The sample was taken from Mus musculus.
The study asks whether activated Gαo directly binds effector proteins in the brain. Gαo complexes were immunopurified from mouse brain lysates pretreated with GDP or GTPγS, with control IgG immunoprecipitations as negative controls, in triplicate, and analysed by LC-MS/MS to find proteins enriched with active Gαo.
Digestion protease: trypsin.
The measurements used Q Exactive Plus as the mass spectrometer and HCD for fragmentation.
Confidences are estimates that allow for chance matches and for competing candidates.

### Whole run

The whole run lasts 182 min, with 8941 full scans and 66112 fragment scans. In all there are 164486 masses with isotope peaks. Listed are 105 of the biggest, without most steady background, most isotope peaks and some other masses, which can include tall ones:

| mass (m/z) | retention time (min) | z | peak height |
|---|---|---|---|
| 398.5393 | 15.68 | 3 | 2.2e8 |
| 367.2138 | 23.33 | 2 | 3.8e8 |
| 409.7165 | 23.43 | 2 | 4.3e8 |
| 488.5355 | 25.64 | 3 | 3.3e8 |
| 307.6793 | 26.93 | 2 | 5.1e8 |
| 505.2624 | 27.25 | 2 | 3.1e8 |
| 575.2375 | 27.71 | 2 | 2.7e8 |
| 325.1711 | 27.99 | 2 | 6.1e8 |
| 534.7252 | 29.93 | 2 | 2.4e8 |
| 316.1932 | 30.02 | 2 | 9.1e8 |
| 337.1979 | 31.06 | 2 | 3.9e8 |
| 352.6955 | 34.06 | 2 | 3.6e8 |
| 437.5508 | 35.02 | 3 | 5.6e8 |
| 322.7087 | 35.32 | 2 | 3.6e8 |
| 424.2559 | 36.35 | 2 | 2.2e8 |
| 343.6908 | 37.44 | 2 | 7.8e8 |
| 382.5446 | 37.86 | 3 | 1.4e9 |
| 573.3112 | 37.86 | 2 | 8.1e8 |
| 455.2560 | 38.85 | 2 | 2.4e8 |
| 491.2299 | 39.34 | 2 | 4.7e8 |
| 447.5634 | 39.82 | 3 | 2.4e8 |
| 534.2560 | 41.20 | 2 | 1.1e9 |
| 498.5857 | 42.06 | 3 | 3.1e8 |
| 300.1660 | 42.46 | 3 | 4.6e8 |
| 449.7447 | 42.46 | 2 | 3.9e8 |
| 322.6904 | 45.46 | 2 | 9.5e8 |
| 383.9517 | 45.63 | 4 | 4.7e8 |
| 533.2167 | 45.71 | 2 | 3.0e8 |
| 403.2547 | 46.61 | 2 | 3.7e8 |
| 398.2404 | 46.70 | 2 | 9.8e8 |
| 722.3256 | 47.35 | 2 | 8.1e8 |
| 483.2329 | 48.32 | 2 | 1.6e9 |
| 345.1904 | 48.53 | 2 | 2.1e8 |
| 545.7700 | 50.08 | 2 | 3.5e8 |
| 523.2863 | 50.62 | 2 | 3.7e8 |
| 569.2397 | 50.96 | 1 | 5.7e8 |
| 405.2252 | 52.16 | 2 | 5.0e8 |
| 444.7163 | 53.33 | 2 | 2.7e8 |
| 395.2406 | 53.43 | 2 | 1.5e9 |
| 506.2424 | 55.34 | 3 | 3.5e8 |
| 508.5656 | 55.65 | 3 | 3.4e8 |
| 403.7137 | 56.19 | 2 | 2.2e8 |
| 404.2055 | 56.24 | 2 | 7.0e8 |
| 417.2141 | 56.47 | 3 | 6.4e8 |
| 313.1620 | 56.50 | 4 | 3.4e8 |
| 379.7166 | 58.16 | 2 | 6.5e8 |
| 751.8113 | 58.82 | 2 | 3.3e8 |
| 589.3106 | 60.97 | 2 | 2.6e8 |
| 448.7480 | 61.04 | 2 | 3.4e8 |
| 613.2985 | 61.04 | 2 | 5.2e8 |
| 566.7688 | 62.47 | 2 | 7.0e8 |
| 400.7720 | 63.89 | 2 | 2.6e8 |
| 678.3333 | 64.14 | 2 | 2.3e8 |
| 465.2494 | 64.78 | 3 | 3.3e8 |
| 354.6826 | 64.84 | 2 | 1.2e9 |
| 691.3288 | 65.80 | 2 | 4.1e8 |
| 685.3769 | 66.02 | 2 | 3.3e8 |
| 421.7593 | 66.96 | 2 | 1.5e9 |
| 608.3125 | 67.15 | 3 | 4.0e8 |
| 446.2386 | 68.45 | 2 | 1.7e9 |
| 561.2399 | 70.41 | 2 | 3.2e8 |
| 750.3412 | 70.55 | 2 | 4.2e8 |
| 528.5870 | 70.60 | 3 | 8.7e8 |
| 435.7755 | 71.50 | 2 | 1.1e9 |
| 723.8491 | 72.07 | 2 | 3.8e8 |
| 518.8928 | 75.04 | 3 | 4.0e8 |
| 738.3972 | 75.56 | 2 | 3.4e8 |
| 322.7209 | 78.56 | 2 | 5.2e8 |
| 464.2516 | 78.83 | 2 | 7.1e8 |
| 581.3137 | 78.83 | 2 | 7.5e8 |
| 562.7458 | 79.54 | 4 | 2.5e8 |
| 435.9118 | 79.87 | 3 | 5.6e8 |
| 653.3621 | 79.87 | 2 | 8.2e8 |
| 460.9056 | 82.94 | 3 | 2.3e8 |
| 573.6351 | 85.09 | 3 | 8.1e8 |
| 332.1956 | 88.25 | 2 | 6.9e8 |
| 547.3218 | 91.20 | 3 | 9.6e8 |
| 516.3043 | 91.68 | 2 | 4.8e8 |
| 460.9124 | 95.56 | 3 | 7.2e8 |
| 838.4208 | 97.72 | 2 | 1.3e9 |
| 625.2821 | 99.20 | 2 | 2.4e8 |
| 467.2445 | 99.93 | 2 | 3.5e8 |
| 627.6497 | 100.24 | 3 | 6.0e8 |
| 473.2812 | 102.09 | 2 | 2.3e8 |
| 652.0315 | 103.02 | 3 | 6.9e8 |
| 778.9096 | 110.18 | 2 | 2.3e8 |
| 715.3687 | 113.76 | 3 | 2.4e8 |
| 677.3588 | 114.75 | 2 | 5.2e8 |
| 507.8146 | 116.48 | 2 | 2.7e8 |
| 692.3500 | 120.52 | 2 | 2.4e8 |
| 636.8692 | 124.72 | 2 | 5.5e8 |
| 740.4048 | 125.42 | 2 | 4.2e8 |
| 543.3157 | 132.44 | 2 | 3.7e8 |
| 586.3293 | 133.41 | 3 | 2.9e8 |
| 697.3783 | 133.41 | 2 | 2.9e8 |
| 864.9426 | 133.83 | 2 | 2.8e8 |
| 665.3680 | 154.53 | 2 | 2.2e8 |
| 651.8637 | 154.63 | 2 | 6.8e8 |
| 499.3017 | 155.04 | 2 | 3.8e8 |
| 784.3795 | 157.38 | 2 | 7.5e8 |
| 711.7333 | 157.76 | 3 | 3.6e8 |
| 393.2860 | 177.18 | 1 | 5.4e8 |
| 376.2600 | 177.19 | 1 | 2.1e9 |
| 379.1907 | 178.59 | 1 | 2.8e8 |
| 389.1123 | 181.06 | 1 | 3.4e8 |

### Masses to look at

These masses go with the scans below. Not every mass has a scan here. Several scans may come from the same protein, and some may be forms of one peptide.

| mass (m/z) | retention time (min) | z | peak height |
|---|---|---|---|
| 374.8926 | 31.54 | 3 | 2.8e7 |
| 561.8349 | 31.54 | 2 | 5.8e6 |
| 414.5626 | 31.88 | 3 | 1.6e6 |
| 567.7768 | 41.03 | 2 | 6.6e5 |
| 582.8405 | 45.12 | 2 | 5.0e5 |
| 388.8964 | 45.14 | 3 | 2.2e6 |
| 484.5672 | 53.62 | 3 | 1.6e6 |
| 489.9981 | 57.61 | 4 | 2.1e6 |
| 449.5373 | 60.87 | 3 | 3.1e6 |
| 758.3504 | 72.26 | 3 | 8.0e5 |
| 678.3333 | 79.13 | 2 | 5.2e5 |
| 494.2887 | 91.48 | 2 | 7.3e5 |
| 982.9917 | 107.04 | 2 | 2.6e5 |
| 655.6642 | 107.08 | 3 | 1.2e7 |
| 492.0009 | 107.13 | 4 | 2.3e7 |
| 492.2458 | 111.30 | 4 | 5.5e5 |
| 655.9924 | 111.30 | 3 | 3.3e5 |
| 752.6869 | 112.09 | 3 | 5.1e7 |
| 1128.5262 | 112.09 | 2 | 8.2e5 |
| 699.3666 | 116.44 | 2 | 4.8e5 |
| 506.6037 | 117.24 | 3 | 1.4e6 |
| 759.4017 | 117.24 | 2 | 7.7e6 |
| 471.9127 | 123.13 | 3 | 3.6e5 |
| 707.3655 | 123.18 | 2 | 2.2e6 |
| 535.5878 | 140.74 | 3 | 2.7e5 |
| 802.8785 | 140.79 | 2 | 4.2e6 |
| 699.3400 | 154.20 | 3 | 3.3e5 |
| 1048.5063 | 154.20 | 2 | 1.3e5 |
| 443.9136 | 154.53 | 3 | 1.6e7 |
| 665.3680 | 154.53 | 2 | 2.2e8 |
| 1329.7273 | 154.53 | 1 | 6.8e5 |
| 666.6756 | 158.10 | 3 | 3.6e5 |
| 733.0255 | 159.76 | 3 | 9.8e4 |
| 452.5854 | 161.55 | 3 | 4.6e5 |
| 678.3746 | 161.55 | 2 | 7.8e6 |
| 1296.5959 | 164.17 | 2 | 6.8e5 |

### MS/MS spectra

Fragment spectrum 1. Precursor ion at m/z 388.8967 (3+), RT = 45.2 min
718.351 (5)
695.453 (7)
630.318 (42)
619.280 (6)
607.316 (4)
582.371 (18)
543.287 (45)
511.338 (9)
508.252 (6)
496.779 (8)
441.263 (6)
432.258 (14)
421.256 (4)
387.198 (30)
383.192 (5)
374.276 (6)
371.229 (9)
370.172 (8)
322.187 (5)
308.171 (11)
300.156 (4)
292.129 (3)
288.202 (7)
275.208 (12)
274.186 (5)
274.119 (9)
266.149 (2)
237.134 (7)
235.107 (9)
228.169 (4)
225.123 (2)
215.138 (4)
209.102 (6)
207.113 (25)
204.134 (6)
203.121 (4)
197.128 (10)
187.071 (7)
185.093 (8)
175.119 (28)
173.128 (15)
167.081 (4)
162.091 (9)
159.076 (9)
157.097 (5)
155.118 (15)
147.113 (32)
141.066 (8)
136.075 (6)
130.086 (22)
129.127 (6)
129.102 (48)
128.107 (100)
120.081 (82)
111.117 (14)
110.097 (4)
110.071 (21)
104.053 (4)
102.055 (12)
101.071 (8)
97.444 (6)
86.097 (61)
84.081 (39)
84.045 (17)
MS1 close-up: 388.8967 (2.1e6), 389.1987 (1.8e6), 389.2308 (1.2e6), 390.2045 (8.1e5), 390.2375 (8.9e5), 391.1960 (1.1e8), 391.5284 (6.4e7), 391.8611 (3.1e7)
Fragment annotation:
ion	m/z
imm. E-H2O	84.045
imm. K-NH3	84.081
imm. L/I	86.097
imm. Q	101.071
imm. E	102.055
imm. H	110.071
a(1)	128.107
y(1)-H2O	129.102
y(1)-NH3	130.086
y(1)	147.113
b(2)-H2O	266.149
y(2)	275.208
GEI internal	300.156
AHV internal	308.171
IAH internal	322.187
y(3)	374.276
b(7)-H2O^2+	387.198
IAHV internal	421.256
y(8)-H2O^2+	432.258
y(8)^2+	441.263
y(9)-NH3^2+	496.779
y(4)	511.338
y(5)	582.371
y(6)	695.453
Interpretation: [+42.0106]-LQGEIAHVKK
P(correct): 90%
Other contenders: none
Protein: Keratin, type II cytoskeletal 2 epidermal (KRT2, P35908, Homo sapiens) (or a close relative), a common contaminant

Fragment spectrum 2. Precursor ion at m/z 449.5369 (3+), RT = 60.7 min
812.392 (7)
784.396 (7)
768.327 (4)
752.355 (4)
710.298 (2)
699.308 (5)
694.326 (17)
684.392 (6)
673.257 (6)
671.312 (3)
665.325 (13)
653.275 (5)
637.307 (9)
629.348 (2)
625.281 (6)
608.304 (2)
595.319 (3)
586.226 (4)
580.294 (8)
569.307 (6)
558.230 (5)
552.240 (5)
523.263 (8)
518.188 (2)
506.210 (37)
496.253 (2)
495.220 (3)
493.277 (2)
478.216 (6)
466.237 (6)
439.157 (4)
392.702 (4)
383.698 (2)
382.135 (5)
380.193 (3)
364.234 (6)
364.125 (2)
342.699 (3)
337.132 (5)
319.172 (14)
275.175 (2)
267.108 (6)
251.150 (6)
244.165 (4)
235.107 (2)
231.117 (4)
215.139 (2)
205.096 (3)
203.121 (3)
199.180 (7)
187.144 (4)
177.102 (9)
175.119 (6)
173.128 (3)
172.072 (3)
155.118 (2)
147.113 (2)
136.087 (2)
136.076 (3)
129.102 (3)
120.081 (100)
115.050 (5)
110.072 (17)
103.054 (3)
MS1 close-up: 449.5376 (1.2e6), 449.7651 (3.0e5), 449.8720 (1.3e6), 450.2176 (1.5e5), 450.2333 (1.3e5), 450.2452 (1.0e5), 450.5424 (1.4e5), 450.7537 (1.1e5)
Fragment annotation:
ion	m/z
imm. H	110.072
GG internal	115.050
imm. F	120.081
a(1)	136.087
GGG internal	172.072
y(1)	175.119
GF-CO internal	177.102
GF internal	205.096
y(3)	319.172
y(4)	466.237
y(11)^2+	478.216
b(7)	506.210
y(5)	523.263
y(6)	580.294
a(8)	625.281
y(7)	637.307
b(8)	653.275
y(8)	694.326
b(9)	710.298
Interpretation: [+26.0157]-HGGGGGGFGGGGFGSR
P(correct): 80%
Other contenders: something unlisted (confidence 20%)
Protein: Keratin, type II cytoskeletal 2 epidermal (KRT2, P35908, Homo sapiens) (or a close relative), a common contaminant, if the peptide is right

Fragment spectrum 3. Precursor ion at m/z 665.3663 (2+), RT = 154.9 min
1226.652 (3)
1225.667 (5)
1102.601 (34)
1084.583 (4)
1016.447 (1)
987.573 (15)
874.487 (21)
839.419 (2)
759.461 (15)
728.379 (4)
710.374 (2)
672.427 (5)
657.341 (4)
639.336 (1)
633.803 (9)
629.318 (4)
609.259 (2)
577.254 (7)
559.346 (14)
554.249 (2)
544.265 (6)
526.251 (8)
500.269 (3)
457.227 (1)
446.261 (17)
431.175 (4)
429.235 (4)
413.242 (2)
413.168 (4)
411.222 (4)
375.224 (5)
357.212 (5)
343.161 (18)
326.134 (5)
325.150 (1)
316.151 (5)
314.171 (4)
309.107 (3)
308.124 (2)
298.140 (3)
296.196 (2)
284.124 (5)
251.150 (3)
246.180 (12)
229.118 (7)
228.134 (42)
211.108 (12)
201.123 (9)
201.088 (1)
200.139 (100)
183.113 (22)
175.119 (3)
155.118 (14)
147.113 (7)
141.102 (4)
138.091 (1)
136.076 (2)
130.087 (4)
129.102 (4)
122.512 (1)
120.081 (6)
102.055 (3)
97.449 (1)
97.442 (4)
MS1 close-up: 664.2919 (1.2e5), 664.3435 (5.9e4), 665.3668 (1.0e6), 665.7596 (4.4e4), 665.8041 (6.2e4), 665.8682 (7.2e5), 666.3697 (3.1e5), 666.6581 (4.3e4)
Fragment annotation:
ion	m/z
imm. E	102.055
y(1)-H2O	129.102
y(1)-NH3	130.087
y(1)	147.113
SI-H2O internal	183.113
a(2)	200.139
AE internal	201.088
SI internal	201.123
b(2)-NH3	211.108
b(2)	228.134
LD internal	229.118
y(2)	246.180
LDS-H2O internal	298.140
IAE internal	314.171
LDS internal	316.151
b(3)-H2O	325.150
b(3)-NH3	326.134
b(3)	343.161
y(3)-H2O	357.212
y(3)	375.224
IAEV internal	413.242
y(4)-NH3	429.235
DLDS internal	431.175
y(4)	446.261
LDLD internal	457.227
b(5)-NH3	554.249
y(5)	559.346
y(6)	672.427
y(7)	759.461
y(8)	874.487
y(9)	987.573
y(10)-H2O	1084.583
y(10)	1102.601
Interpretation: NLDLDSIIAEVK
P(correct): 99%
Other contenders: none
Protein: Keratin, type II cytoskeletal 2 epidermal (KRT2, P35908, Homo sapiens) (or a close relative), a common contaminant

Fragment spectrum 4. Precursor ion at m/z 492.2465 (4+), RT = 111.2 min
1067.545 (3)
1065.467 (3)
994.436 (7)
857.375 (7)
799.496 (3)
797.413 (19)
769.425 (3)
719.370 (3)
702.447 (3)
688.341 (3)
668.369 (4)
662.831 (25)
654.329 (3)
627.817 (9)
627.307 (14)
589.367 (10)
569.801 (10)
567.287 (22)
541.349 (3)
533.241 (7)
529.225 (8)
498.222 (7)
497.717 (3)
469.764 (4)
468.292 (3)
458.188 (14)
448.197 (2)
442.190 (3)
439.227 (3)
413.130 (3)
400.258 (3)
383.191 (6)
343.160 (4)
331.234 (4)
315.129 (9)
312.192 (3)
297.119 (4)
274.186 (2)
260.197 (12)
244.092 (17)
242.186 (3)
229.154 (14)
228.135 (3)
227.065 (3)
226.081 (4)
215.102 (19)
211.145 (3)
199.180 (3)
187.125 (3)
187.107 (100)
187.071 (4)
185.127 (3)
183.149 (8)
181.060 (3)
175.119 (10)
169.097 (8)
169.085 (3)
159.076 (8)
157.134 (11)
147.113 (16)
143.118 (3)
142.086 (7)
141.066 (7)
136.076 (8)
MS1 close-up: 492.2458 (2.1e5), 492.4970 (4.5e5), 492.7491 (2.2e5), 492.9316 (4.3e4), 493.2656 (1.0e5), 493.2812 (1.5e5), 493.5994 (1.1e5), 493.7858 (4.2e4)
Fragment annotation:
ion	m/z
y(1)	147.113
AI-CO internal	157.134
DA-CO internal	159.076
AI internal	185.127
DA internal	187.071
a(2)	187.107
b(2)	215.102
VQ internal	228.135
y(2)-H2O	242.186
QD internal	244.092
y(2)	260.197
QDA internal	315.129
y(3)	331.234
b(3)	343.160
b(4)	458.188
y(4)	468.292
y(8)^2+	469.764
b(5)	529.225
y(10)^2+	569.801
y(11)^2+	627.307
y(12)^2+	662.831
y(13)^2+	719.370
y(9)	1067.545
Interpretation: N[+0.9840]VQDAIADAEQRGEHALK
P(correct): 95%
Other contenders: none
Protein: Keratin, type II cytoskeletal 2 epidermal (KRT2, P35908, Homo sapiens) (or a close relative), a common contaminant

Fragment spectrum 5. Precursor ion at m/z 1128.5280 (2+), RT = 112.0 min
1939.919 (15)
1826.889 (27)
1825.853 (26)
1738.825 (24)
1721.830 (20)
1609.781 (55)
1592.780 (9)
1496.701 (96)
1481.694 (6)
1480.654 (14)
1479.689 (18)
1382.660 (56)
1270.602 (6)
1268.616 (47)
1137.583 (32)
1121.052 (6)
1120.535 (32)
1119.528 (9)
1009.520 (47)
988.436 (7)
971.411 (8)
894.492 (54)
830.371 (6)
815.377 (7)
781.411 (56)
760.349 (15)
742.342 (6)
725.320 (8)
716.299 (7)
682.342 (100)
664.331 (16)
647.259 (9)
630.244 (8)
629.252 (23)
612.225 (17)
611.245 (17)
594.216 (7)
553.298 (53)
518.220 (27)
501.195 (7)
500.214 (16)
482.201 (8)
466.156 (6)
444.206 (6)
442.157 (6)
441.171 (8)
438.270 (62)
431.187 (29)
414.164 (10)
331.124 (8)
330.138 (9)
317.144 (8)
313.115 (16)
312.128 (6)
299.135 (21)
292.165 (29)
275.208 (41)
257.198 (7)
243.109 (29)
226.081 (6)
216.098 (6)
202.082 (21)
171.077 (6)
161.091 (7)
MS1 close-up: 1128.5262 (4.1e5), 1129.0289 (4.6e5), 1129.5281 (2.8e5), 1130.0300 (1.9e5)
Fragment annotation:
ion	m/z
a(2)	161.091
b(2)-H2O	171.077
NS internal	202.082
SQ internal	216.098
QN internal	243.109
y(2)-H2O	257.198
y(2)	275.208
YK internal	292.165
b(3)-H2O	299.135
SQN-H2O internal	312.128
NSE-H2O internal	313.115
b(3)	317.144
SQN internal	330.138
NSE internal	331.124
b(4)-NH3	414.164
b(4)	431.187
y(3)	438.270
NSEL internal	444.206
b(5)-H2O	500.214
b(5)-NH3	501.195
b(5)	518.220
y(4)	553.298
b(6)-H2O	629.252
b(6)-NH3	630.244
b(6)	647.259
y(5)-H2O	664.331
y(5)	682.342
b(7)-H2O	742.342
b(7)	760.349
y(6)	781.411
y(7)	894.492
b(9)-NH3	971.411
b(9)	988.436
y(8)	1009.520
precursor-H2O^2+	1119.528
y(9)-NH3	1120.535
y(9)	1137.583
y(10)	1268.616
y(11)	1382.660
y(12)-NH3	1479.689
y(12)	1496.701
y(13)-NH3	1592.780
y(13)	1609.781
y(14)-NH3	1721.830
y(14)	1738.825
y(15)	1825.853
y(16)	1939.919
Interpretation: TSQNSELNNMQDLVEDYKK
P(correct): 99%
Other contenders: none
Protein: Keratin, type II cytoskeletal 2 epidermal (KRT2, P35908, Homo sapiens) (or a close relative), a common contaminant

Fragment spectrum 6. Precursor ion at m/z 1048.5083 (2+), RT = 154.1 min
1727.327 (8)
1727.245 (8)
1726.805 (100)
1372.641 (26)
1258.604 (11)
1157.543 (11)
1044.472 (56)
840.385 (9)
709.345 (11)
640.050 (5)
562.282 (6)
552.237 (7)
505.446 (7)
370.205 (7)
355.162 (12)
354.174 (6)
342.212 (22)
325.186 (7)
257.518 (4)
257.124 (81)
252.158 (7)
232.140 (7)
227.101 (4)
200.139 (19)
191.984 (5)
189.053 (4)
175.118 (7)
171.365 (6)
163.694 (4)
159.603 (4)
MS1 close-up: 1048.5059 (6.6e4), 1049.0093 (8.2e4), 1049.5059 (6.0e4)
Fragment annotation:
ion	m/z
y(1)	175.118
PE internal	227.101
y(2)	232.140
b(3)	257.124
NIP internal	325.186
a(4)	342.212
PEQ internal	355.162
b(4)	370.205
y(5)	562.282
y(6)	709.345
y(7)	840.385
y(9)	1044.472
y(10)	1157.543
y(11)	1258.604
y(12)	1372.641
y(15)	1726.805
Interpretation: AANIPEQNTIGFMFAC[+57.0215]VGR
P(correct): 99%
Other contenders: none
Protein: F-box only protein 22 (Fbxo22, Q78JE5)

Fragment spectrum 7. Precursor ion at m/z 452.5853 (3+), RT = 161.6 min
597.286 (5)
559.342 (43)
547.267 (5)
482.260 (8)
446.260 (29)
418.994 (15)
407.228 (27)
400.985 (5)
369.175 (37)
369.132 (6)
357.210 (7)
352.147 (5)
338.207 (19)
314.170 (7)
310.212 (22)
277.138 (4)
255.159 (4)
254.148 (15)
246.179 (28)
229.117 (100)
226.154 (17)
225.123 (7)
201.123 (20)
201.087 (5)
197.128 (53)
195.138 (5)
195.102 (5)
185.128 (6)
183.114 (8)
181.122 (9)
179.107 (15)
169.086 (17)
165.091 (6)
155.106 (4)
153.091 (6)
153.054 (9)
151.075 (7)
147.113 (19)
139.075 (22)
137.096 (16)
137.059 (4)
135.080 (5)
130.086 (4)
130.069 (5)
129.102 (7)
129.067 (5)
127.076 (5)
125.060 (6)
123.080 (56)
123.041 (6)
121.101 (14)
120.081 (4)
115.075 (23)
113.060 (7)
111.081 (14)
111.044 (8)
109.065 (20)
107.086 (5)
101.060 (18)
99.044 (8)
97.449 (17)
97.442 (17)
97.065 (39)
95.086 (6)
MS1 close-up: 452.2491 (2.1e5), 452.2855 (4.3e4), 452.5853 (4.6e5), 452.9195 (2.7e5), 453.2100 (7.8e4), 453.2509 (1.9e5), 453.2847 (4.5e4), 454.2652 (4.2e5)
Compared with scan 3, the neutral mass is about 26.02 Da heavier. The peaks in common include scan 3's y(1), y(2), y(4) and y(5). Shifted by that mass: scan 3's b(2) to 254.148, b(3) to 369.175.
Fragment annotation:
ion	m/z
y(1)-H2O	129.102
y(1)-NH3	130.086
y(1)	147.113
a(2)	226.154
y(2)	246.179
b(2)	254.148
IAE internal	314.170
b(3)-NH3	352.147
y(3)-H2O	357.210
b(3)	369.175
y(4)	446.260
b(4)	482.260
y(5)	559.342
b(5)	597.286
Interpretation: [+26.0157]-NLDLDSIIAEVK
P(correct): 85%
Other contenders: something unlisted (confidence 15%)
Protein: Keratin, type II cytoskeletal 2 epidermal (KRT2, P35908, Homo sapiens) (or a close relative), a common contaminant

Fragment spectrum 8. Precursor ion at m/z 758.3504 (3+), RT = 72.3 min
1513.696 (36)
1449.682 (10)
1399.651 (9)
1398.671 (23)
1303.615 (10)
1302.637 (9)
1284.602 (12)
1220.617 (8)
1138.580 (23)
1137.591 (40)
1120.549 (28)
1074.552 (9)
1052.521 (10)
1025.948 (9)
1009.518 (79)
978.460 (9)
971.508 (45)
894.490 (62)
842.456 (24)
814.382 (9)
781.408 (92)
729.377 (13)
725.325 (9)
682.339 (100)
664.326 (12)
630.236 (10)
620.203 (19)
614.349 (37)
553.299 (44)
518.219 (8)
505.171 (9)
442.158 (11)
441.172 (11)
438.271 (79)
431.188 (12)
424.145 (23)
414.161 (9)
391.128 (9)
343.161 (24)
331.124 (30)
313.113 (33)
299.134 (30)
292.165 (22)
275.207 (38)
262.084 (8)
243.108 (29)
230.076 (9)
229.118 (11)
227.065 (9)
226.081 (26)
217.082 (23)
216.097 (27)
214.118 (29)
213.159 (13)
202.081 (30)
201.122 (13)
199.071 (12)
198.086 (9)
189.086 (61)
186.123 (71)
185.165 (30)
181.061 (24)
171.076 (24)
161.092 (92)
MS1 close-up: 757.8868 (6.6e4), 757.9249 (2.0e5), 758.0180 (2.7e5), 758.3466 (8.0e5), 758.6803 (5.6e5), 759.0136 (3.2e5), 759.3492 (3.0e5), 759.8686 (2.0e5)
Fragment annotation:
ion	m/z
a(2)	161.092
b(2)-H2O	171.076
LV-CO internal	185.165
b(2)	189.086
SQ-H2O internal	198.086
SE-H2O internal	199.071
DL-CO internal	201.122
NS internal	202.081
LV internal	213.159
SQ internal	216.097
SE internal	217.082
DL internal	229.118
QN internal	243.108
NM[+15.9949] internal	262.084
y(2)	275.207
YK internal	292.165
b(3)-H2O	299.134
NSE-H2O internal	313.113
NSE internal	331.124
M[+15.9949]QD internal	391.128
b(4)-NH3	414.161
b(4)	431.188
y(3)	438.271
NM[+15.9949]QD internal	505.171
b(5)	518.219
y(4)	553.299
b(6)-NH3	630.236
y(5)-H2O	664.326
y(5)	682.339
y(6)	781.408
y(7)	894.490
y(16)^2+	978.460
y(8)	1009.518
y(9)-NH3	1120.549
y(9)	1137.591
y(10)-CH4SO	1220.617
y(10)	1284.602
y(11)	1398.671
Interpretation: TSQNSELNNM[+15.9949]QDLVEDYKK at M+1
P(correct): 80%
Other contenders: TSQNSELN[+0.9840]NM[+15.9949]QDLVEDYKK (confidence 5%); something unlisted (confidence 15%)
Protein: Keratin, type II cytoskeletal 2 epidermal (KRT2, P35908, Homo sapiens) (or a close relative), a common contaminant

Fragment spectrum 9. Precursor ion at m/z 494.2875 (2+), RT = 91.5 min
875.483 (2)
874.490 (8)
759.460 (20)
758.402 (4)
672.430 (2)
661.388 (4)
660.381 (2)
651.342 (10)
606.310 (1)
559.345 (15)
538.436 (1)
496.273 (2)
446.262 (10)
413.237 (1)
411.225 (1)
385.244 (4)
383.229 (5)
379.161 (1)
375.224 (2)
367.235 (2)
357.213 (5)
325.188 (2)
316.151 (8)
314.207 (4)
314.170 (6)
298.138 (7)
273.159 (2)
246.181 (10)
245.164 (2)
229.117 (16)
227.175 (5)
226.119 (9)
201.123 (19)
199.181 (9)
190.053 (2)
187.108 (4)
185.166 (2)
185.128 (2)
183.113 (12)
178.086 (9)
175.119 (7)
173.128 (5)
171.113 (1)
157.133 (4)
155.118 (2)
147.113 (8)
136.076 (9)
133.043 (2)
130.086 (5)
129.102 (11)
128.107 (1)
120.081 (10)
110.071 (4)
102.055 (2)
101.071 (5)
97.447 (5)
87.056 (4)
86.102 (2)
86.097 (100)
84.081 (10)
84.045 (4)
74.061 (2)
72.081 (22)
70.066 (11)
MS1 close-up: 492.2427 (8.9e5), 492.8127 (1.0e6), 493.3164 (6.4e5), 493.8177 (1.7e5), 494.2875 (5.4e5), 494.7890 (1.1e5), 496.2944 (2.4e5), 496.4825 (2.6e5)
Against scan 3, the neutral mass is about 342.16 Da lighter. Shared peaks include that scan's y(1), y(2), y(3), y(4), y(5), y(6), y(7) and y(8).
Fragment annotation:
ion	m/z
imm. V	72.081
imm. E-H2O	84.045
imm. K-NH3	84.081
imm. L/I	86.097
imm. E	102.055
y(1)-H2O	129.102
y(1)-NH3	130.086
y(1)	147.113
IA-CO internal	157.133
IA internal	185.128
II-CO internal	199.181
a(2)	201.123
II internal	227.175
b(2)	229.117
y(2)	246.181
b(3)-H2O	298.138
IAE internal	314.170
SII internal	314.207
b(3)	316.151
y(3)-H2O	357.213
y(3)	375.224
SIIA internal	385.244
b(4)-H2O	411.225
IAEV internal	413.237
y(4)	446.262
y(5)	559.345
y(6)	672.430
y(7)	759.460
y(8)	874.490
Interpretation: LDSIIAEVK
P(correct): 99%
Other contenders: none
Protein: Keratin, type II cytoskeletal 2 epidermal (KRT2, P35908, Homo sapiens) (or a close relative), a common contaminant

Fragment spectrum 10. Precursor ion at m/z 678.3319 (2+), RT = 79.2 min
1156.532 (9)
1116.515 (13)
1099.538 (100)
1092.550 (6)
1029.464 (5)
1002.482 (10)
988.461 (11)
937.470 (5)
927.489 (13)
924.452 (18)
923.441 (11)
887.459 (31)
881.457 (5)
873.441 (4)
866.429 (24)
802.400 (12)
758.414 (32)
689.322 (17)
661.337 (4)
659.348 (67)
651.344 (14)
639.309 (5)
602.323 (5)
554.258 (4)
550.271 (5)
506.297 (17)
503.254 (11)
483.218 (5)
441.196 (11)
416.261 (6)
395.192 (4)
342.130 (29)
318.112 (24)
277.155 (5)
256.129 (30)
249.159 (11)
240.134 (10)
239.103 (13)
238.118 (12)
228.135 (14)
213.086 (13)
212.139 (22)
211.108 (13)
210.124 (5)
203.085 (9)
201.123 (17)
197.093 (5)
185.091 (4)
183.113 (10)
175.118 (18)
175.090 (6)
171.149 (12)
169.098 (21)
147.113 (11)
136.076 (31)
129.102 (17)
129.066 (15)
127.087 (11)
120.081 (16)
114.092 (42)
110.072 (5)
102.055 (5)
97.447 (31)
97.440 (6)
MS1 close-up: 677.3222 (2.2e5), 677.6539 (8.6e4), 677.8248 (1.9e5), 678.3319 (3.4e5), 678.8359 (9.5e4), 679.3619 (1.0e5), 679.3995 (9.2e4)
Fragment annotation:
ion	m/z
imm. E	102.055
y(1)	175.118
a(2)	212.139
b(2)	240.134
b(4)	483.218
y(4)	503.254
b(5)	554.258
y(6)	689.322
y(7)	802.400
y(8)	873.441
b(9)	924.452
y(9)	988.461
y(10)	1116.515
Interpretation: [+26.0157]-NVQDAIADAEQR
P(correct): 40%
Other contenders: something unlisted (confidence 60%)
Protein: Keratin, type II cytoskeletal 2 epidermal (KRT2, P35908, Homo sapiens) (or a close relative), a common contaminant, if the peptide is right

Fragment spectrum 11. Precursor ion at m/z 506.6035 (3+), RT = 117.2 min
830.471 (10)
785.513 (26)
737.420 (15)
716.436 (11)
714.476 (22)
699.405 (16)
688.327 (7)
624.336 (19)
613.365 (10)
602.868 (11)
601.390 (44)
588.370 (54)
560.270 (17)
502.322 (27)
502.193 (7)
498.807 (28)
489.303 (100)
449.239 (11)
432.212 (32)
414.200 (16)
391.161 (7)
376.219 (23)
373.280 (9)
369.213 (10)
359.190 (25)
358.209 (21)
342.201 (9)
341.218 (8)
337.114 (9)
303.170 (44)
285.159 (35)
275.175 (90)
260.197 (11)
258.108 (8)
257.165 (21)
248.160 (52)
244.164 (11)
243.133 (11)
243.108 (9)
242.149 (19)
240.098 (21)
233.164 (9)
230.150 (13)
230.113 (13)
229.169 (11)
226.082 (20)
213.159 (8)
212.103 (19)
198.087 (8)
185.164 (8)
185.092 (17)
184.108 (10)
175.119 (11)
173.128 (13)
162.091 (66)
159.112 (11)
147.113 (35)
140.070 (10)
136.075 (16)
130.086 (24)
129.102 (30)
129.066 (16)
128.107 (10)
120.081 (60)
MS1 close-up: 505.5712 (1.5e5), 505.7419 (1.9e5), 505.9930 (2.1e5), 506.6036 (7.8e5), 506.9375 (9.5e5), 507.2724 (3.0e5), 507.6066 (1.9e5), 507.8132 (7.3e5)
Fragment annotation:
ion	m/z
imm. F	120.081
y(1)-H2O	129.102
y(1)-NH3	130.086
y(1)	147.113
a(1)	162.091
VL-CO internal	185.164
QT-H2O internal	212.103
VL internal	213.159
QT internal	230.113
y(2)-H2O	230.150
EQ-H2O internal	240.098
LQ internal	242.149
QN internal	243.108
LE internal	243.133
y(2)	248.160
EQ internal	258.108
a(2)	275.175
b(2)-H2O	285.159
b(2)	303.170
QVL internal	341.218
y(3)-H2O	358.209
y(3)-NH3	359.190
y(3)	376.219
b(3)-H2O	414.200
b(3)	432.212
y(4)	489.303
b(4)	560.270
y(5)	588.370
b(5)	688.327
y(6)-NH3	699.405
y(6)	716.436
y(7)	830.471
Interpretation: [+42.0106]-FLEQQNQVLQTK
P(correct): 85%
Other contenders: something unlisted (confidence 15%)
Protein: Keratin, type II cytoskeletal 2 epidermal (KRT2, P35908, Homo sapiens) (or a close relative), a common contaminant

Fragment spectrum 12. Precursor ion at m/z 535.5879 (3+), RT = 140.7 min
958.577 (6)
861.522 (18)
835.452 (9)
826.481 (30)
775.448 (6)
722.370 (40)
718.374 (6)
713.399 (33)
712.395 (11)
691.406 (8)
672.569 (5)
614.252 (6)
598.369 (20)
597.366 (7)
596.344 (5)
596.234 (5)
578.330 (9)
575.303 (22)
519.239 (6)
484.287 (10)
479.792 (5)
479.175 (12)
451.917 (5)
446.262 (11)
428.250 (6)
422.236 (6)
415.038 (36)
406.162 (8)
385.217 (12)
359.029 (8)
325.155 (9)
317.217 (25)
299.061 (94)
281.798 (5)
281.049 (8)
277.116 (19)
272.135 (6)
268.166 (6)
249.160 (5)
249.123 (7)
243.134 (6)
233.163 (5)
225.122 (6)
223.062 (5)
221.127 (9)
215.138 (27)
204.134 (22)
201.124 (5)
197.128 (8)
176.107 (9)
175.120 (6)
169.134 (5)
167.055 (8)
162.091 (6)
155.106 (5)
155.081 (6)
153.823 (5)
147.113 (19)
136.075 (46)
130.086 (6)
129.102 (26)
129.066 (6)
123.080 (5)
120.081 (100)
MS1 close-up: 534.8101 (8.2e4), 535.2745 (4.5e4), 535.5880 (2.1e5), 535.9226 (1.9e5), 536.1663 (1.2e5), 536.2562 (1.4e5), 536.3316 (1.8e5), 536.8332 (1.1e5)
Fragment annotation:
ion	m/z
imm. F	120.081
y(1)-H2O	129.102
y(1)-NH3	130.086
imm. Y	136.075
y(1)	147.113
y(2)	204.134
a(2)	221.127
b(2)	249.123
y(3)	317.217
FEE internal	406.162
y(4)-H2O	428.250
y(4)	446.262
b(4)	479.175
y(5)	575.303
y(6)	722.370
y(7)	835.452
Interpretation: FTDDYQLFEELGK
P(correct): 99%
Other contenders: none
Protein: Calcium/calmodulin-dependent protein kinase type II subunit gamma (Camk2g, Q923T9)

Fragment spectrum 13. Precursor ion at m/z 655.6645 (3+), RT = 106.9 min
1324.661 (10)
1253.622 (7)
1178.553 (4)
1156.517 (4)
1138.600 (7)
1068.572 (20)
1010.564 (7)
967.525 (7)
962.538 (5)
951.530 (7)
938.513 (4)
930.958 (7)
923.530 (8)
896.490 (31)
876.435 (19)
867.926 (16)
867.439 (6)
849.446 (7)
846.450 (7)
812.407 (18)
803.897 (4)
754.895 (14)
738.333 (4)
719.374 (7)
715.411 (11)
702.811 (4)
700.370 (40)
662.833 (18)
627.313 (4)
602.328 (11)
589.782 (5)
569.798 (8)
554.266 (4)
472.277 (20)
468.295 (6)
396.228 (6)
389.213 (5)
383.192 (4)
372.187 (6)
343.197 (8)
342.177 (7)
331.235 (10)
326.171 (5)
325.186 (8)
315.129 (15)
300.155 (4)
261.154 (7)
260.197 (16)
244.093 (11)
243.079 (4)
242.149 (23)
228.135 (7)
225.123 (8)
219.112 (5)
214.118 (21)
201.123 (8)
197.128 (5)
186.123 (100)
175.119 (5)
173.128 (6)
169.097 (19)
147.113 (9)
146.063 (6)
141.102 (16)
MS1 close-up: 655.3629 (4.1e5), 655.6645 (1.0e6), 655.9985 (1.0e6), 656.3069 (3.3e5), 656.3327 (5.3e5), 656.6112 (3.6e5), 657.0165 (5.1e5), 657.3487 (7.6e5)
Compared with scan 4, this peptide measures about 0.99 Da lighter. The peaks in common include scan 4's y(1), y(2), y(3), y(4), y(10)^2+, y(11)^2+, y(12)^2+ and y(13)^2+. Shifted by that mass: scan 4's b(2) to 214.118, b(3) to 342.177.
Fragment annotation:
ion	m/z
y(1)	147.113
a(2)	186.123
b(2)	214.118
VQ internal	228.135
QD internal	244.093
y(2)	260.197
DAI internal	300.155
QDA internal	315.129
y(3)	331.235
b(3)	342.177
y(4)	468.295
y(10)^2+	569.798
y(11)^2+	627.313
y(12)^2+	662.833
y(13)^2+	719.374
y(14)^2+	754.895
y(15)-NH3^2+	803.897
y(15)^2+	812.407
y(16)-H2O^2+	867.439
y(16)-NH3^2+	867.926
y(16)^2+	876.435
y(8)	938.513
y(10)	1138.600
y(11)	1253.622
y(12)	1324.661
Interpretation: NVQDAIADAEQRGEHALK
P(correct): 99%
Other contenders: none
Protein: Keratin, type II cytoskeletal 2 epidermal (KRT2, P35908, Homo sapiens) (or a close relative), a common contaminant
Further peaks fit a co-eluting peptide: LQTAPVPMPDLK [z=2] - b(2) 242.149, b(3) 343.197, y(4) 472.277, y(6) 700.370, y(8) 896.490, y(9) 967.525, y(10) 1068.572

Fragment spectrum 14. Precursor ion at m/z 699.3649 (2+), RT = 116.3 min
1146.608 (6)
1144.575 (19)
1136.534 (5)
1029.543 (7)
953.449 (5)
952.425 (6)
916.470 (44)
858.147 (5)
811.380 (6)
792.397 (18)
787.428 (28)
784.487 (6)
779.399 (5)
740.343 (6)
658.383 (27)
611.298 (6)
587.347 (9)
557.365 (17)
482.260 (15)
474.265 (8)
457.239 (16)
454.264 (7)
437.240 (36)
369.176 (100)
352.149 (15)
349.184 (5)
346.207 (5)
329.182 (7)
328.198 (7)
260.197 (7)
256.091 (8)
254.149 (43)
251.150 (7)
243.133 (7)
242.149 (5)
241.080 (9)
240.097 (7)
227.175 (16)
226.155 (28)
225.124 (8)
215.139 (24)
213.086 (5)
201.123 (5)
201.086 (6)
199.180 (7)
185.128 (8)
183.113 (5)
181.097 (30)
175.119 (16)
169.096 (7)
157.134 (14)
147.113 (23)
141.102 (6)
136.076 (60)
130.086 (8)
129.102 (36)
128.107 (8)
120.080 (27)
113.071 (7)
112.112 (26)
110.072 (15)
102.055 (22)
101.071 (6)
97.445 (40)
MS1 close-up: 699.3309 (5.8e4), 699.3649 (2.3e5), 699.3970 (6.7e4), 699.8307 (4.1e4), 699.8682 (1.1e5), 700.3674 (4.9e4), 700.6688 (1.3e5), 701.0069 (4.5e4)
Fragment annotation:
ion	m/z
imm. Q	101.071
imm. E	102.055
a(1)	112.112
y(1)-H2O	129.102
y(1)-NH3	130.086
y(1)	147.113
AL-CO internal	157.134
AL internal	185.128
EA internal	201.086
y(2)-NH3	201.123
LE-CO internal	215.139
LE-H2O internal	225.124
a(2)	226.155
LQ internal	242.149
LE internal	243.133
b(2)	254.149
y(3)-H2O	328.198
y(3)-NH3	329.182
y(3)	346.207
b(3)-NH3	352.149
b(3)	369.176
a(4)	454.264
y(4)-NH3	457.239
y(4)	474.265
b(4)	482.260
y(5)	587.347
b(5)	611.298
y(6)	658.383
b(6)	740.343
y(7)	787.428
b(7)	811.380
y(8)	916.470
y(9)	1029.543
y(10)	1144.575
Interpretation: [+26.0157]-LNDLEEALQQAK
P(correct): 85%
Other contenders: something unlisted (confidence 15%)
Protein: Keratin, type II cytoskeletal 2 epidermal (KRT2, P35908, Homo sapiens) (or a close relative), a common contaminant

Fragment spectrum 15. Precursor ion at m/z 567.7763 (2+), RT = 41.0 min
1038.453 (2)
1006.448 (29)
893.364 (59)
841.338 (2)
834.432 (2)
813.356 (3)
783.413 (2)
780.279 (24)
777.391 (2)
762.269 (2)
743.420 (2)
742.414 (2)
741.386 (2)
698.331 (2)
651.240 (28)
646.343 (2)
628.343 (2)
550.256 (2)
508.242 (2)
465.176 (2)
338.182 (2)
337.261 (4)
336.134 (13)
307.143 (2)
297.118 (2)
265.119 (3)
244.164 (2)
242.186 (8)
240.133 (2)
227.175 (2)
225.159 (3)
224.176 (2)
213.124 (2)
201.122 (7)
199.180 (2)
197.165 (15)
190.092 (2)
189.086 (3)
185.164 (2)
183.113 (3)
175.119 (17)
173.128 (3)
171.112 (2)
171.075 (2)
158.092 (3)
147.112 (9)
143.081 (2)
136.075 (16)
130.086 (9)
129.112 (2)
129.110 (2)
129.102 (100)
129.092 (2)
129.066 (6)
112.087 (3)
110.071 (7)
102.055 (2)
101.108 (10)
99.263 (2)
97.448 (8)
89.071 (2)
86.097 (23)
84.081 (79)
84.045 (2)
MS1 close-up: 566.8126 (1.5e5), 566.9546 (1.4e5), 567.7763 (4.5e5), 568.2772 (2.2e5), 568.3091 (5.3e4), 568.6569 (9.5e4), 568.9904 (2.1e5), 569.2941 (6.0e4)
Fragment annotation: none made
Interpretation: none found

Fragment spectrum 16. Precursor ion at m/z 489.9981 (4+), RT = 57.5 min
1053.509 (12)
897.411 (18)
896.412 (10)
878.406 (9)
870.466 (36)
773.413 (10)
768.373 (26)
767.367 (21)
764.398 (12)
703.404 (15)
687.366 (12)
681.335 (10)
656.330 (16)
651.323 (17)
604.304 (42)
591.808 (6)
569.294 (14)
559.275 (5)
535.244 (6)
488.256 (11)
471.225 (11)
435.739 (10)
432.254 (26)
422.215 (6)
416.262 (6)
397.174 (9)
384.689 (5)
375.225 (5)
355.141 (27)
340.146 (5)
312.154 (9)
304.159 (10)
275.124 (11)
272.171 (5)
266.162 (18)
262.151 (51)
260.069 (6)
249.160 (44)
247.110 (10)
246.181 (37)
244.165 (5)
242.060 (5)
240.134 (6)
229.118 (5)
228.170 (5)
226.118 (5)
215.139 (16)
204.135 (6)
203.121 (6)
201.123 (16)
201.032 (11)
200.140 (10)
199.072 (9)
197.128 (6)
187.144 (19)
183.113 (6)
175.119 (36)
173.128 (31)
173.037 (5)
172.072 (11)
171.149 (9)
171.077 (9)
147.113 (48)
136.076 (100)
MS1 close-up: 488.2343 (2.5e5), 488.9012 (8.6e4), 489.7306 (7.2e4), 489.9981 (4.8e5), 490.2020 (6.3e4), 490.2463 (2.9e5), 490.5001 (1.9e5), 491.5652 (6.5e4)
Fragment annotation:
ion	m/z
y(1)	147.113
GGG internal	172.072
a(2)	173.037
b(2)	201.032
y(2)-H2O	228.170
y(2)	246.181
a(3)	260.069
y(3)	375.225
GNIH internal	422.215
y(9)^2+	435.739
b(10)-H2O^2+	535.244
y(8)	773.413
y(9)	870.466
b(18)-NH3^2+	897.411
Interpretation: C[+39.9949]GSLGNIHHKPGGGQVEVK
P(correct): 40%
Other contenders: something unlisted (confidence 60%)
Protein: Microtubule-associated protein tau (Mapt, P10637), if the peptide is right

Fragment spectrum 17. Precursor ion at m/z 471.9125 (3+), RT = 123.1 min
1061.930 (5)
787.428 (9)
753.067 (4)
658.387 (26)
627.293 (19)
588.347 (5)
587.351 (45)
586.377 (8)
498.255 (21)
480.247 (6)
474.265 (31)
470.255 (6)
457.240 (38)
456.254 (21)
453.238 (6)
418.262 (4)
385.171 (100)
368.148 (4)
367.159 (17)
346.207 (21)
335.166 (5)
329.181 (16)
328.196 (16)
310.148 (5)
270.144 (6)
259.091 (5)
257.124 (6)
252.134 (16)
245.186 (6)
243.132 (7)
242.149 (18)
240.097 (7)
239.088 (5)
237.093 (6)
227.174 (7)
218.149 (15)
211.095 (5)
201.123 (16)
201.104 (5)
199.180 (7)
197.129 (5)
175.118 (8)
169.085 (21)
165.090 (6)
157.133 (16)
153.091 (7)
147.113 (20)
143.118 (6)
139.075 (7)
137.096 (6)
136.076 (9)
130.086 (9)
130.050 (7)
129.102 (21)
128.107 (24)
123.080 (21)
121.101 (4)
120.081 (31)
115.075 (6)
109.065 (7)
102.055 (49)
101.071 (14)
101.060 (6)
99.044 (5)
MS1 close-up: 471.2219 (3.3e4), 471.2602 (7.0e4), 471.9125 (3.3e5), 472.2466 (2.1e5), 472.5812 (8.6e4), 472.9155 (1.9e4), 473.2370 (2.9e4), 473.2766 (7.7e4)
Compared with scan 14, the neutral mass is about 16.00 Da heavier. The peaks in common include scan 14's y(1), y(3), y(4), y(5), y(6) and y(7). Shifted by that mass: that scan's b(2) to 270.144, b(3) to 385.171, b(4) to 498.255, b(5) to 627.293.
Fragment annotation:
ion	m/z
imm. Q	101.071
imm. E	102.055
a(1)	128.107
y(1)-H2O	129.102
y(1)-NH3	130.086
y(1)	147.113
y(2)-NH3	201.123
y(2)	218.149
a(2)	242.149
LE internal	243.132
b(2)-H2O	252.134
QQ internal	257.124
EE internal	259.091
b(2)	270.144
y(3)-H2O	328.196
y(3)-NH3	329.181
y(3)	346.207
b(3)-H2O	367.159
b(3)-NH3	368.148
b(3)	385.171
y(4)-H2O	456.254
y(4)-NH3	457.240
y(4)	474.265
b(4)-H2O	480.247
b(4)	498.255
y(5)	587.351
b(5)	627.293
y(6)	658.387
y(7)	787.428
Interpretation: [+42.0106]-LNDLEEALQQAK
P(correct): 85%
Other contenders: something unlisted (confidence 15%)
Protein: Keratin, type II cytoskeletal 2 epidermal (KRT2, P35908, Homo sapiens) (or a close relative), a common contaminant

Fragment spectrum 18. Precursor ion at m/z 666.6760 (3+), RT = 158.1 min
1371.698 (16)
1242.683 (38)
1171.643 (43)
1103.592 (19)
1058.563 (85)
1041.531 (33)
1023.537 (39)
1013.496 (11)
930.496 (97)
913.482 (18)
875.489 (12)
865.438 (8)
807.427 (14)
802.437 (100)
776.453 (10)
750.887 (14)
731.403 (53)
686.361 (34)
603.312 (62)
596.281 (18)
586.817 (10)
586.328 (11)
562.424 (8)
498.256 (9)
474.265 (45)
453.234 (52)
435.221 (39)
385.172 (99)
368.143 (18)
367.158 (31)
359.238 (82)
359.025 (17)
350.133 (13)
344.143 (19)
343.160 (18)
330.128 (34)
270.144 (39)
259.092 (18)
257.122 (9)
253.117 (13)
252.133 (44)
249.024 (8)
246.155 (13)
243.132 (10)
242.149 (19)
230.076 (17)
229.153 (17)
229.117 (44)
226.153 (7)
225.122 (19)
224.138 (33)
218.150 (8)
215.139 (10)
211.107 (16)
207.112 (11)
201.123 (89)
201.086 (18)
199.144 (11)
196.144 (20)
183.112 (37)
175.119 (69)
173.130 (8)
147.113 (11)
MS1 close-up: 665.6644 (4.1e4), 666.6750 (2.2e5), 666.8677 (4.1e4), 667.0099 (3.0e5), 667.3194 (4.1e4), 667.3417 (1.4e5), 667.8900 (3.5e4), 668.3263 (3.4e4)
Compared with scan 17, this peptide measures about 584.29 Da heavier. Shared peaks include that scan's b(2), b(3) and b(4). Shifted by that mass: scan 17's y(1) to 731.403 (y(6) here), y(2) to 802.437 (y(7) here), y(3) to 930.496 (y(8) here), y(4) to 1058.563 (y(9) here), y(5) to 1171.643 (y(10) here).
Fragment annotation:
ion	m/z
y(1)	175.119
EA internal	201.086
DL-CO internal	201.123
LE-CO internal	215.139
LE-H2O internal	225.122
DL internal	229.117
ND internal	230.076
a(2)	242.149
LE internal	243.132
y(2)	246.155
b(2)-H2O	252.133
b(2)-NH3	253.117
QQ internal	257.122
EE internal	259.092
b(2)	270.144
EEA internal	330.128
NDL internal	343.160
y(3)	359.238
b(3)-H2O	367.158
b(3)-NH3	368.143
b(3)	385.172
y(4)	474.265
b(4)	498.256
y(10)^2+	586.328
y(5)	603.312
y(12)^2+	686.361
y(6)	731.403
y(13)^2+	750.887
y(7)	802.437
y(14)^2+	807.427
y(8)-NH3	913.482
y(8)	930.496
y(9)-NH3	1041.531
y(9)	1058.563
y(10)	1171.643
y(11)	1242.683
y(12)	1371.698
Interpretation: [+42.0106]-LNDLEEALQQAKEDLAR
P(correct): 50%
Other contenders: something unlisted (confidence 50%)
Protein: Keratin, type II cytoskeletal 2 epidermal (KRT2, P35908, Homo sapiens) (or a close relative), a common contaminant, if the peptide is right

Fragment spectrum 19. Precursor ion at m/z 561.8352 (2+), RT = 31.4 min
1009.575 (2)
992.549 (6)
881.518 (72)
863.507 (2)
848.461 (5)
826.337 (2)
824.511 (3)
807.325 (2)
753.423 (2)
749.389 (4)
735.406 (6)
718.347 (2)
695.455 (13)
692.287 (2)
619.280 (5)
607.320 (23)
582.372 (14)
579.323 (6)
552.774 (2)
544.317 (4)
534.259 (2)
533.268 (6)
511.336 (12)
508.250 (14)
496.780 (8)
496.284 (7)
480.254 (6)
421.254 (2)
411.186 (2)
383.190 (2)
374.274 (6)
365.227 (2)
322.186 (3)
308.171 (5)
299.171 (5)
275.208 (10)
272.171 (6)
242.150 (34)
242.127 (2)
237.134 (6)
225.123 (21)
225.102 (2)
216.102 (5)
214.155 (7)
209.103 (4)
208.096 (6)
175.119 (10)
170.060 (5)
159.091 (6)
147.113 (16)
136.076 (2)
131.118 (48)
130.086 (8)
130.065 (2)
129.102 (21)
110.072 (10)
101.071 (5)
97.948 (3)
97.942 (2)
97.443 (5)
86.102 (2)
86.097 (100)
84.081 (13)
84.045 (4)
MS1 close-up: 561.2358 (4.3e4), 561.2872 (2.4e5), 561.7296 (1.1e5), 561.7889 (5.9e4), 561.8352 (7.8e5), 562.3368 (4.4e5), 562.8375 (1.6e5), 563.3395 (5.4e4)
Relative to scan 1, this peptide measures about 42.01 Da lighter. Recurring here: that scan's y(1), y(2), y(3), y(4), y(5) and y(6).
Fragment annotation:
ion	m/z
imm. E-H2O	84.045
imm. K-NH3	84.081
imm. L/I	86.097
imm. Q	101.071
imm. H	110.072
y(1)-H2O	129.102
y(1)-NH3	130.086
y(1)	147.113
AH internal	209.103
a(2)	214.155
b(2)-NH3	225.123
HV internal	237.134
b(2)	242.150
y(2)	275.208
b(3)	299.171
AHV internal	308.171
IAH internal	322.186
HVK internal	365.227
y(3)	374.274
b(4)-NH3	411.186
IAHV internal	421.254
y(9)-H2O^2+	496.284
y(9)-NH3^2+	496.780
y(4)	511.336
y(5)	582.372
y(6)	695.455
b(7)	749.389
b(8)	848.461
y(8)-H2O	863.507
y(8)	881.518
y(9)-NH3	992.549
y(9)	1009.575
Interpretation: LQGEIAHVKK
P(correct): 99%
Other contenders: none
Protein: Keratin, type II cytoskeletal 2 epidermal (KRT2, P35908, Homo sapiens) (or a close relative), a common contaminant

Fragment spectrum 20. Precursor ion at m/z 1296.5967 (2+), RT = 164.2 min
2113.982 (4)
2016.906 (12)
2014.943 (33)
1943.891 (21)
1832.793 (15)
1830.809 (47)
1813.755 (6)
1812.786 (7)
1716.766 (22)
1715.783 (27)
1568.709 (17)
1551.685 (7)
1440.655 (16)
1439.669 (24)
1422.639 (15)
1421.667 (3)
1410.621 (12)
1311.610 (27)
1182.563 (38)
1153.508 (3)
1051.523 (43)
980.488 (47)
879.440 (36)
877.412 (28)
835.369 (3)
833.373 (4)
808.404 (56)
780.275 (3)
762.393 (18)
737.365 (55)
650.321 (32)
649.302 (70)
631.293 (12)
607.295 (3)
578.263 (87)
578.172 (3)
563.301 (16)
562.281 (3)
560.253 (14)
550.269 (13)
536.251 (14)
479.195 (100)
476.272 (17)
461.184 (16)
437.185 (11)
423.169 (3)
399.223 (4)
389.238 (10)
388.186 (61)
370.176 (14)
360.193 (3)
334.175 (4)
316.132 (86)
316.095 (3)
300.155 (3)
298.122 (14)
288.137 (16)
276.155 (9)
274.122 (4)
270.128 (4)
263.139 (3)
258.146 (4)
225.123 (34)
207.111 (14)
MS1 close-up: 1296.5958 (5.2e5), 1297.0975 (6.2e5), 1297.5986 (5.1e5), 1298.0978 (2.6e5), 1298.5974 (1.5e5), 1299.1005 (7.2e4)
Fragment annotation: none made
Interpretation: unassigned

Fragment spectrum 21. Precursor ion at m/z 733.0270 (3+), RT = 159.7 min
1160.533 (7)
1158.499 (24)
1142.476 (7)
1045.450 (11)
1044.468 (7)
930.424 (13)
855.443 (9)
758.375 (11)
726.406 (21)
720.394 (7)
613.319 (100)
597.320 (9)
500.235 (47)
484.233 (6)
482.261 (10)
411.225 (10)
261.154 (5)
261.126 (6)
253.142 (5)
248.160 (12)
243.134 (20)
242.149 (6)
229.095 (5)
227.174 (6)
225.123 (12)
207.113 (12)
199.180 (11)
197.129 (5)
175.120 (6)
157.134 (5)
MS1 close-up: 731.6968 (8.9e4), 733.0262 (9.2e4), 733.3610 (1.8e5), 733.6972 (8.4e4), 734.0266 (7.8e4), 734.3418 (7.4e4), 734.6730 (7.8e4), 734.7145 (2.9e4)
Fragment annotation:
ion	m/z
LI-CO internal	199.180
b(2)-H2O	225.123
LI internal	227.174
NN internal	229.095
QL internal	242.149
b(2)	243.134
y(2)	248.160
y(3)	411.225
y(4)	482.261
b(4)	500.235
b(5)	613.319
b(6)	726.406
y(6)	758.375
b(7)	855.443
y(8)	930.424
y(9)	1044.468
y(10)	1158.499
Interpretation: [+27.9949]-ITEQLIEAINNGDFEAYTK
P(correct): 90%
Other contenders: none
Protein: Calcium/calmodulin-dependent protein kinase type II subunit gamma (Camk2g, Q923T9)

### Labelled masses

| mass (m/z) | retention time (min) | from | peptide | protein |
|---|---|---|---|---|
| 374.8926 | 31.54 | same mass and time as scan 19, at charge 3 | LQGEIAHVKK | KRT2 of Homo sapiens (or a close relative), a contaminant |
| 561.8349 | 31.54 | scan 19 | LQGEIAHVKK | KRT2 of Homo sapiens (or a close relative), a contaminant |
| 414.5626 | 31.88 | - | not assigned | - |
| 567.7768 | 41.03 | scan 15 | not assigned | - |
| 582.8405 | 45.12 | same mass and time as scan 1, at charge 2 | [+42.0106]-LQGEIAHVKK | KRT2 of Homo sapiens (or a close relative), a contaminant |
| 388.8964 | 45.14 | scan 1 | [+42.0106]-LQGEIAHVKK | KRT2 of Homo sapiens (or a close relative), a contaminant |
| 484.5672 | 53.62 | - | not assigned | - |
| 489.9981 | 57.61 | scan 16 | C[+39.9949]GSLGNIHHKPGGGQVEVK (only a guess) | Mapt, if the peptide is right |
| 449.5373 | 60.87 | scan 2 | [+26.0157]-HGGGGGGFGGGGFGSR (uncertain) | KRT2 of Homo sapiens (or a close relative), a contaminant, if the peptide is right |
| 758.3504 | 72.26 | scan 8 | TSQNSELNNM[+15.9949]QDLVEDYKK at M+1 (modification uncertain) | KRT2 of Homo sapiens (or a close relative), a contaminant |
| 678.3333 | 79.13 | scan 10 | [+26.0157]-NVQDAIADAEQR (only a guess) | KRT2 of Homo sapiens (or a close relative), a contaminant, if the peptide is right |
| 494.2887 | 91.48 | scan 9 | LDSIIAEVK | KRT2 of Homo sapiens (or a close relative), a contaminant |
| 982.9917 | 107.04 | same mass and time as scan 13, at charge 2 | NVQDAIADAEQRGEHALK | KRT2 of Homo sapiens (or a close relative), a contaminant |
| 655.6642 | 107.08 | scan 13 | NVQDAIADAEQRGEHALK | KRT2 of Homo sapiens (or a close relative), a contaminant |
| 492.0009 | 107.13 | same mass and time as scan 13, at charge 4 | NVQDAIADAEQRGEHALK | KRT2 of Homo sapiens (or a close relative), a contaminant |
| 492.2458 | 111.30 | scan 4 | N[+0.9840]VQDAIADAEQRGEHALK | KRT2 of Homo sapiens (or a close relative), a contaminant |
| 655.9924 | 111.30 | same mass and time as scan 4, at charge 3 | N[+0.9840]VQDAIADAEQRGEHALK | KRT2 of Homo sapiens (or a close relative), a contaminant |
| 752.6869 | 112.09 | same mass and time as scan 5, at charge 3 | TSQNSELNNMQDLVEDYKK | KRT2 of Homo sapiens (or a close relative), a contaminant |
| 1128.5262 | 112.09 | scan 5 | TSQNSELNNMQDLVEDYKK | KRT2 of Homo sapiens (or a close relative), a contaminant |
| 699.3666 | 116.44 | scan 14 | [+26.0157]-LNDLEEALQQAK | KRT2 of Homo sapiens (or a close relative), a contaminant |
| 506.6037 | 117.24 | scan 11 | [+42.0106]-FLEQQNQVLQTK | KRT2 of Homo sapiens (or a close relative), a contaminant |
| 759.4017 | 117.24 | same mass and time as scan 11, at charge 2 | [+42.0106]-FLEQQNQVLQTK | KRT2 of Homo sapiens (or a close relative), a contaminant |
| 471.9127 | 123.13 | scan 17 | [+42.0106]-LNDLEEALQQAK | KRT2 of Homo sapiens (or a close relative), a contaminant |
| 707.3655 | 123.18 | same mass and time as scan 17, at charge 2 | [+42.0106]-LNDLEEALQQAK | KRT2 of Homo sapiens (or a close relative), a contaminant |
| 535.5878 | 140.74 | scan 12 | FTDDYQLFEELGK | Camk2g |
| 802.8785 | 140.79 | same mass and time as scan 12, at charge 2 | FTDDYQLFEELGK | Camk2g |
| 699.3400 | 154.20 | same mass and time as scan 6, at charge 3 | AANIPEQNTIGFMFAC[+57.0215]VGR | Fbxo22 |
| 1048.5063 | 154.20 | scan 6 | AANIPEQNTIGFMFAC[+57.0215]VGR | Fbxo22 |
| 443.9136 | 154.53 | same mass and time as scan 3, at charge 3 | NLDLDSIIAEVK | KRT2 of Homo sapiens (or a close relative), a contaminant |
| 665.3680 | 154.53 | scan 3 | NLDLDSIIAEVK | KRT2 of Homo sapiens (or a close relative), a contaminant |
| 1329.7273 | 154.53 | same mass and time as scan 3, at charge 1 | NLDLDSIIAEVK | KRT2 of Homo sapiens (or a close relative), a contaminant |
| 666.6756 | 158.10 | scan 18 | [+42.0106]-LNDLEEALQQAKEDLAR (uncertain) | KRT2 of Homo sapiens (or a close relative), a contaminant, if the peptide is right |
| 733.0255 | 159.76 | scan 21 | [+27.9949]-ITEQLIEAINNGDFEAYTK | Camk2g |
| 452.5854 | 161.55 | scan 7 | [+26.0157]-NLDLDSIIAEVK | KRT2 of Homo sapiens (or a close relative), a contaminant |
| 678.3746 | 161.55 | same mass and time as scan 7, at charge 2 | [+26.0157]-NLDLDSIIAEVK | KRT2 of Homo sapiens (or a close relative), a contaminant |
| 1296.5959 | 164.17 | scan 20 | not assigned | - |

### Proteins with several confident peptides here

- Scans 1, 3, 4, 5, 7, 8, 9, 11, 13, 14, 17 and 19: 7 peptides of Keratin, type II cytoskeletal 2 epidermal (KRT2, P35908, Homo sapiens), a common contaminant. These scans cover residues 198-209, 248-266, 342-353, 406-415, 419-436 and 442-453 of its 639 residues. 2 of the peptides could also come from a close relative. Scans 2, 10 and 18 may belong here too.
- Scans 12 and 21: 2 peptides of Calcium/calmodulin-dependent protein kinase type II subunit gamma (Camk2g, Q923T9). These scans cover residues 10-22 and 404-422 of its 529 residues.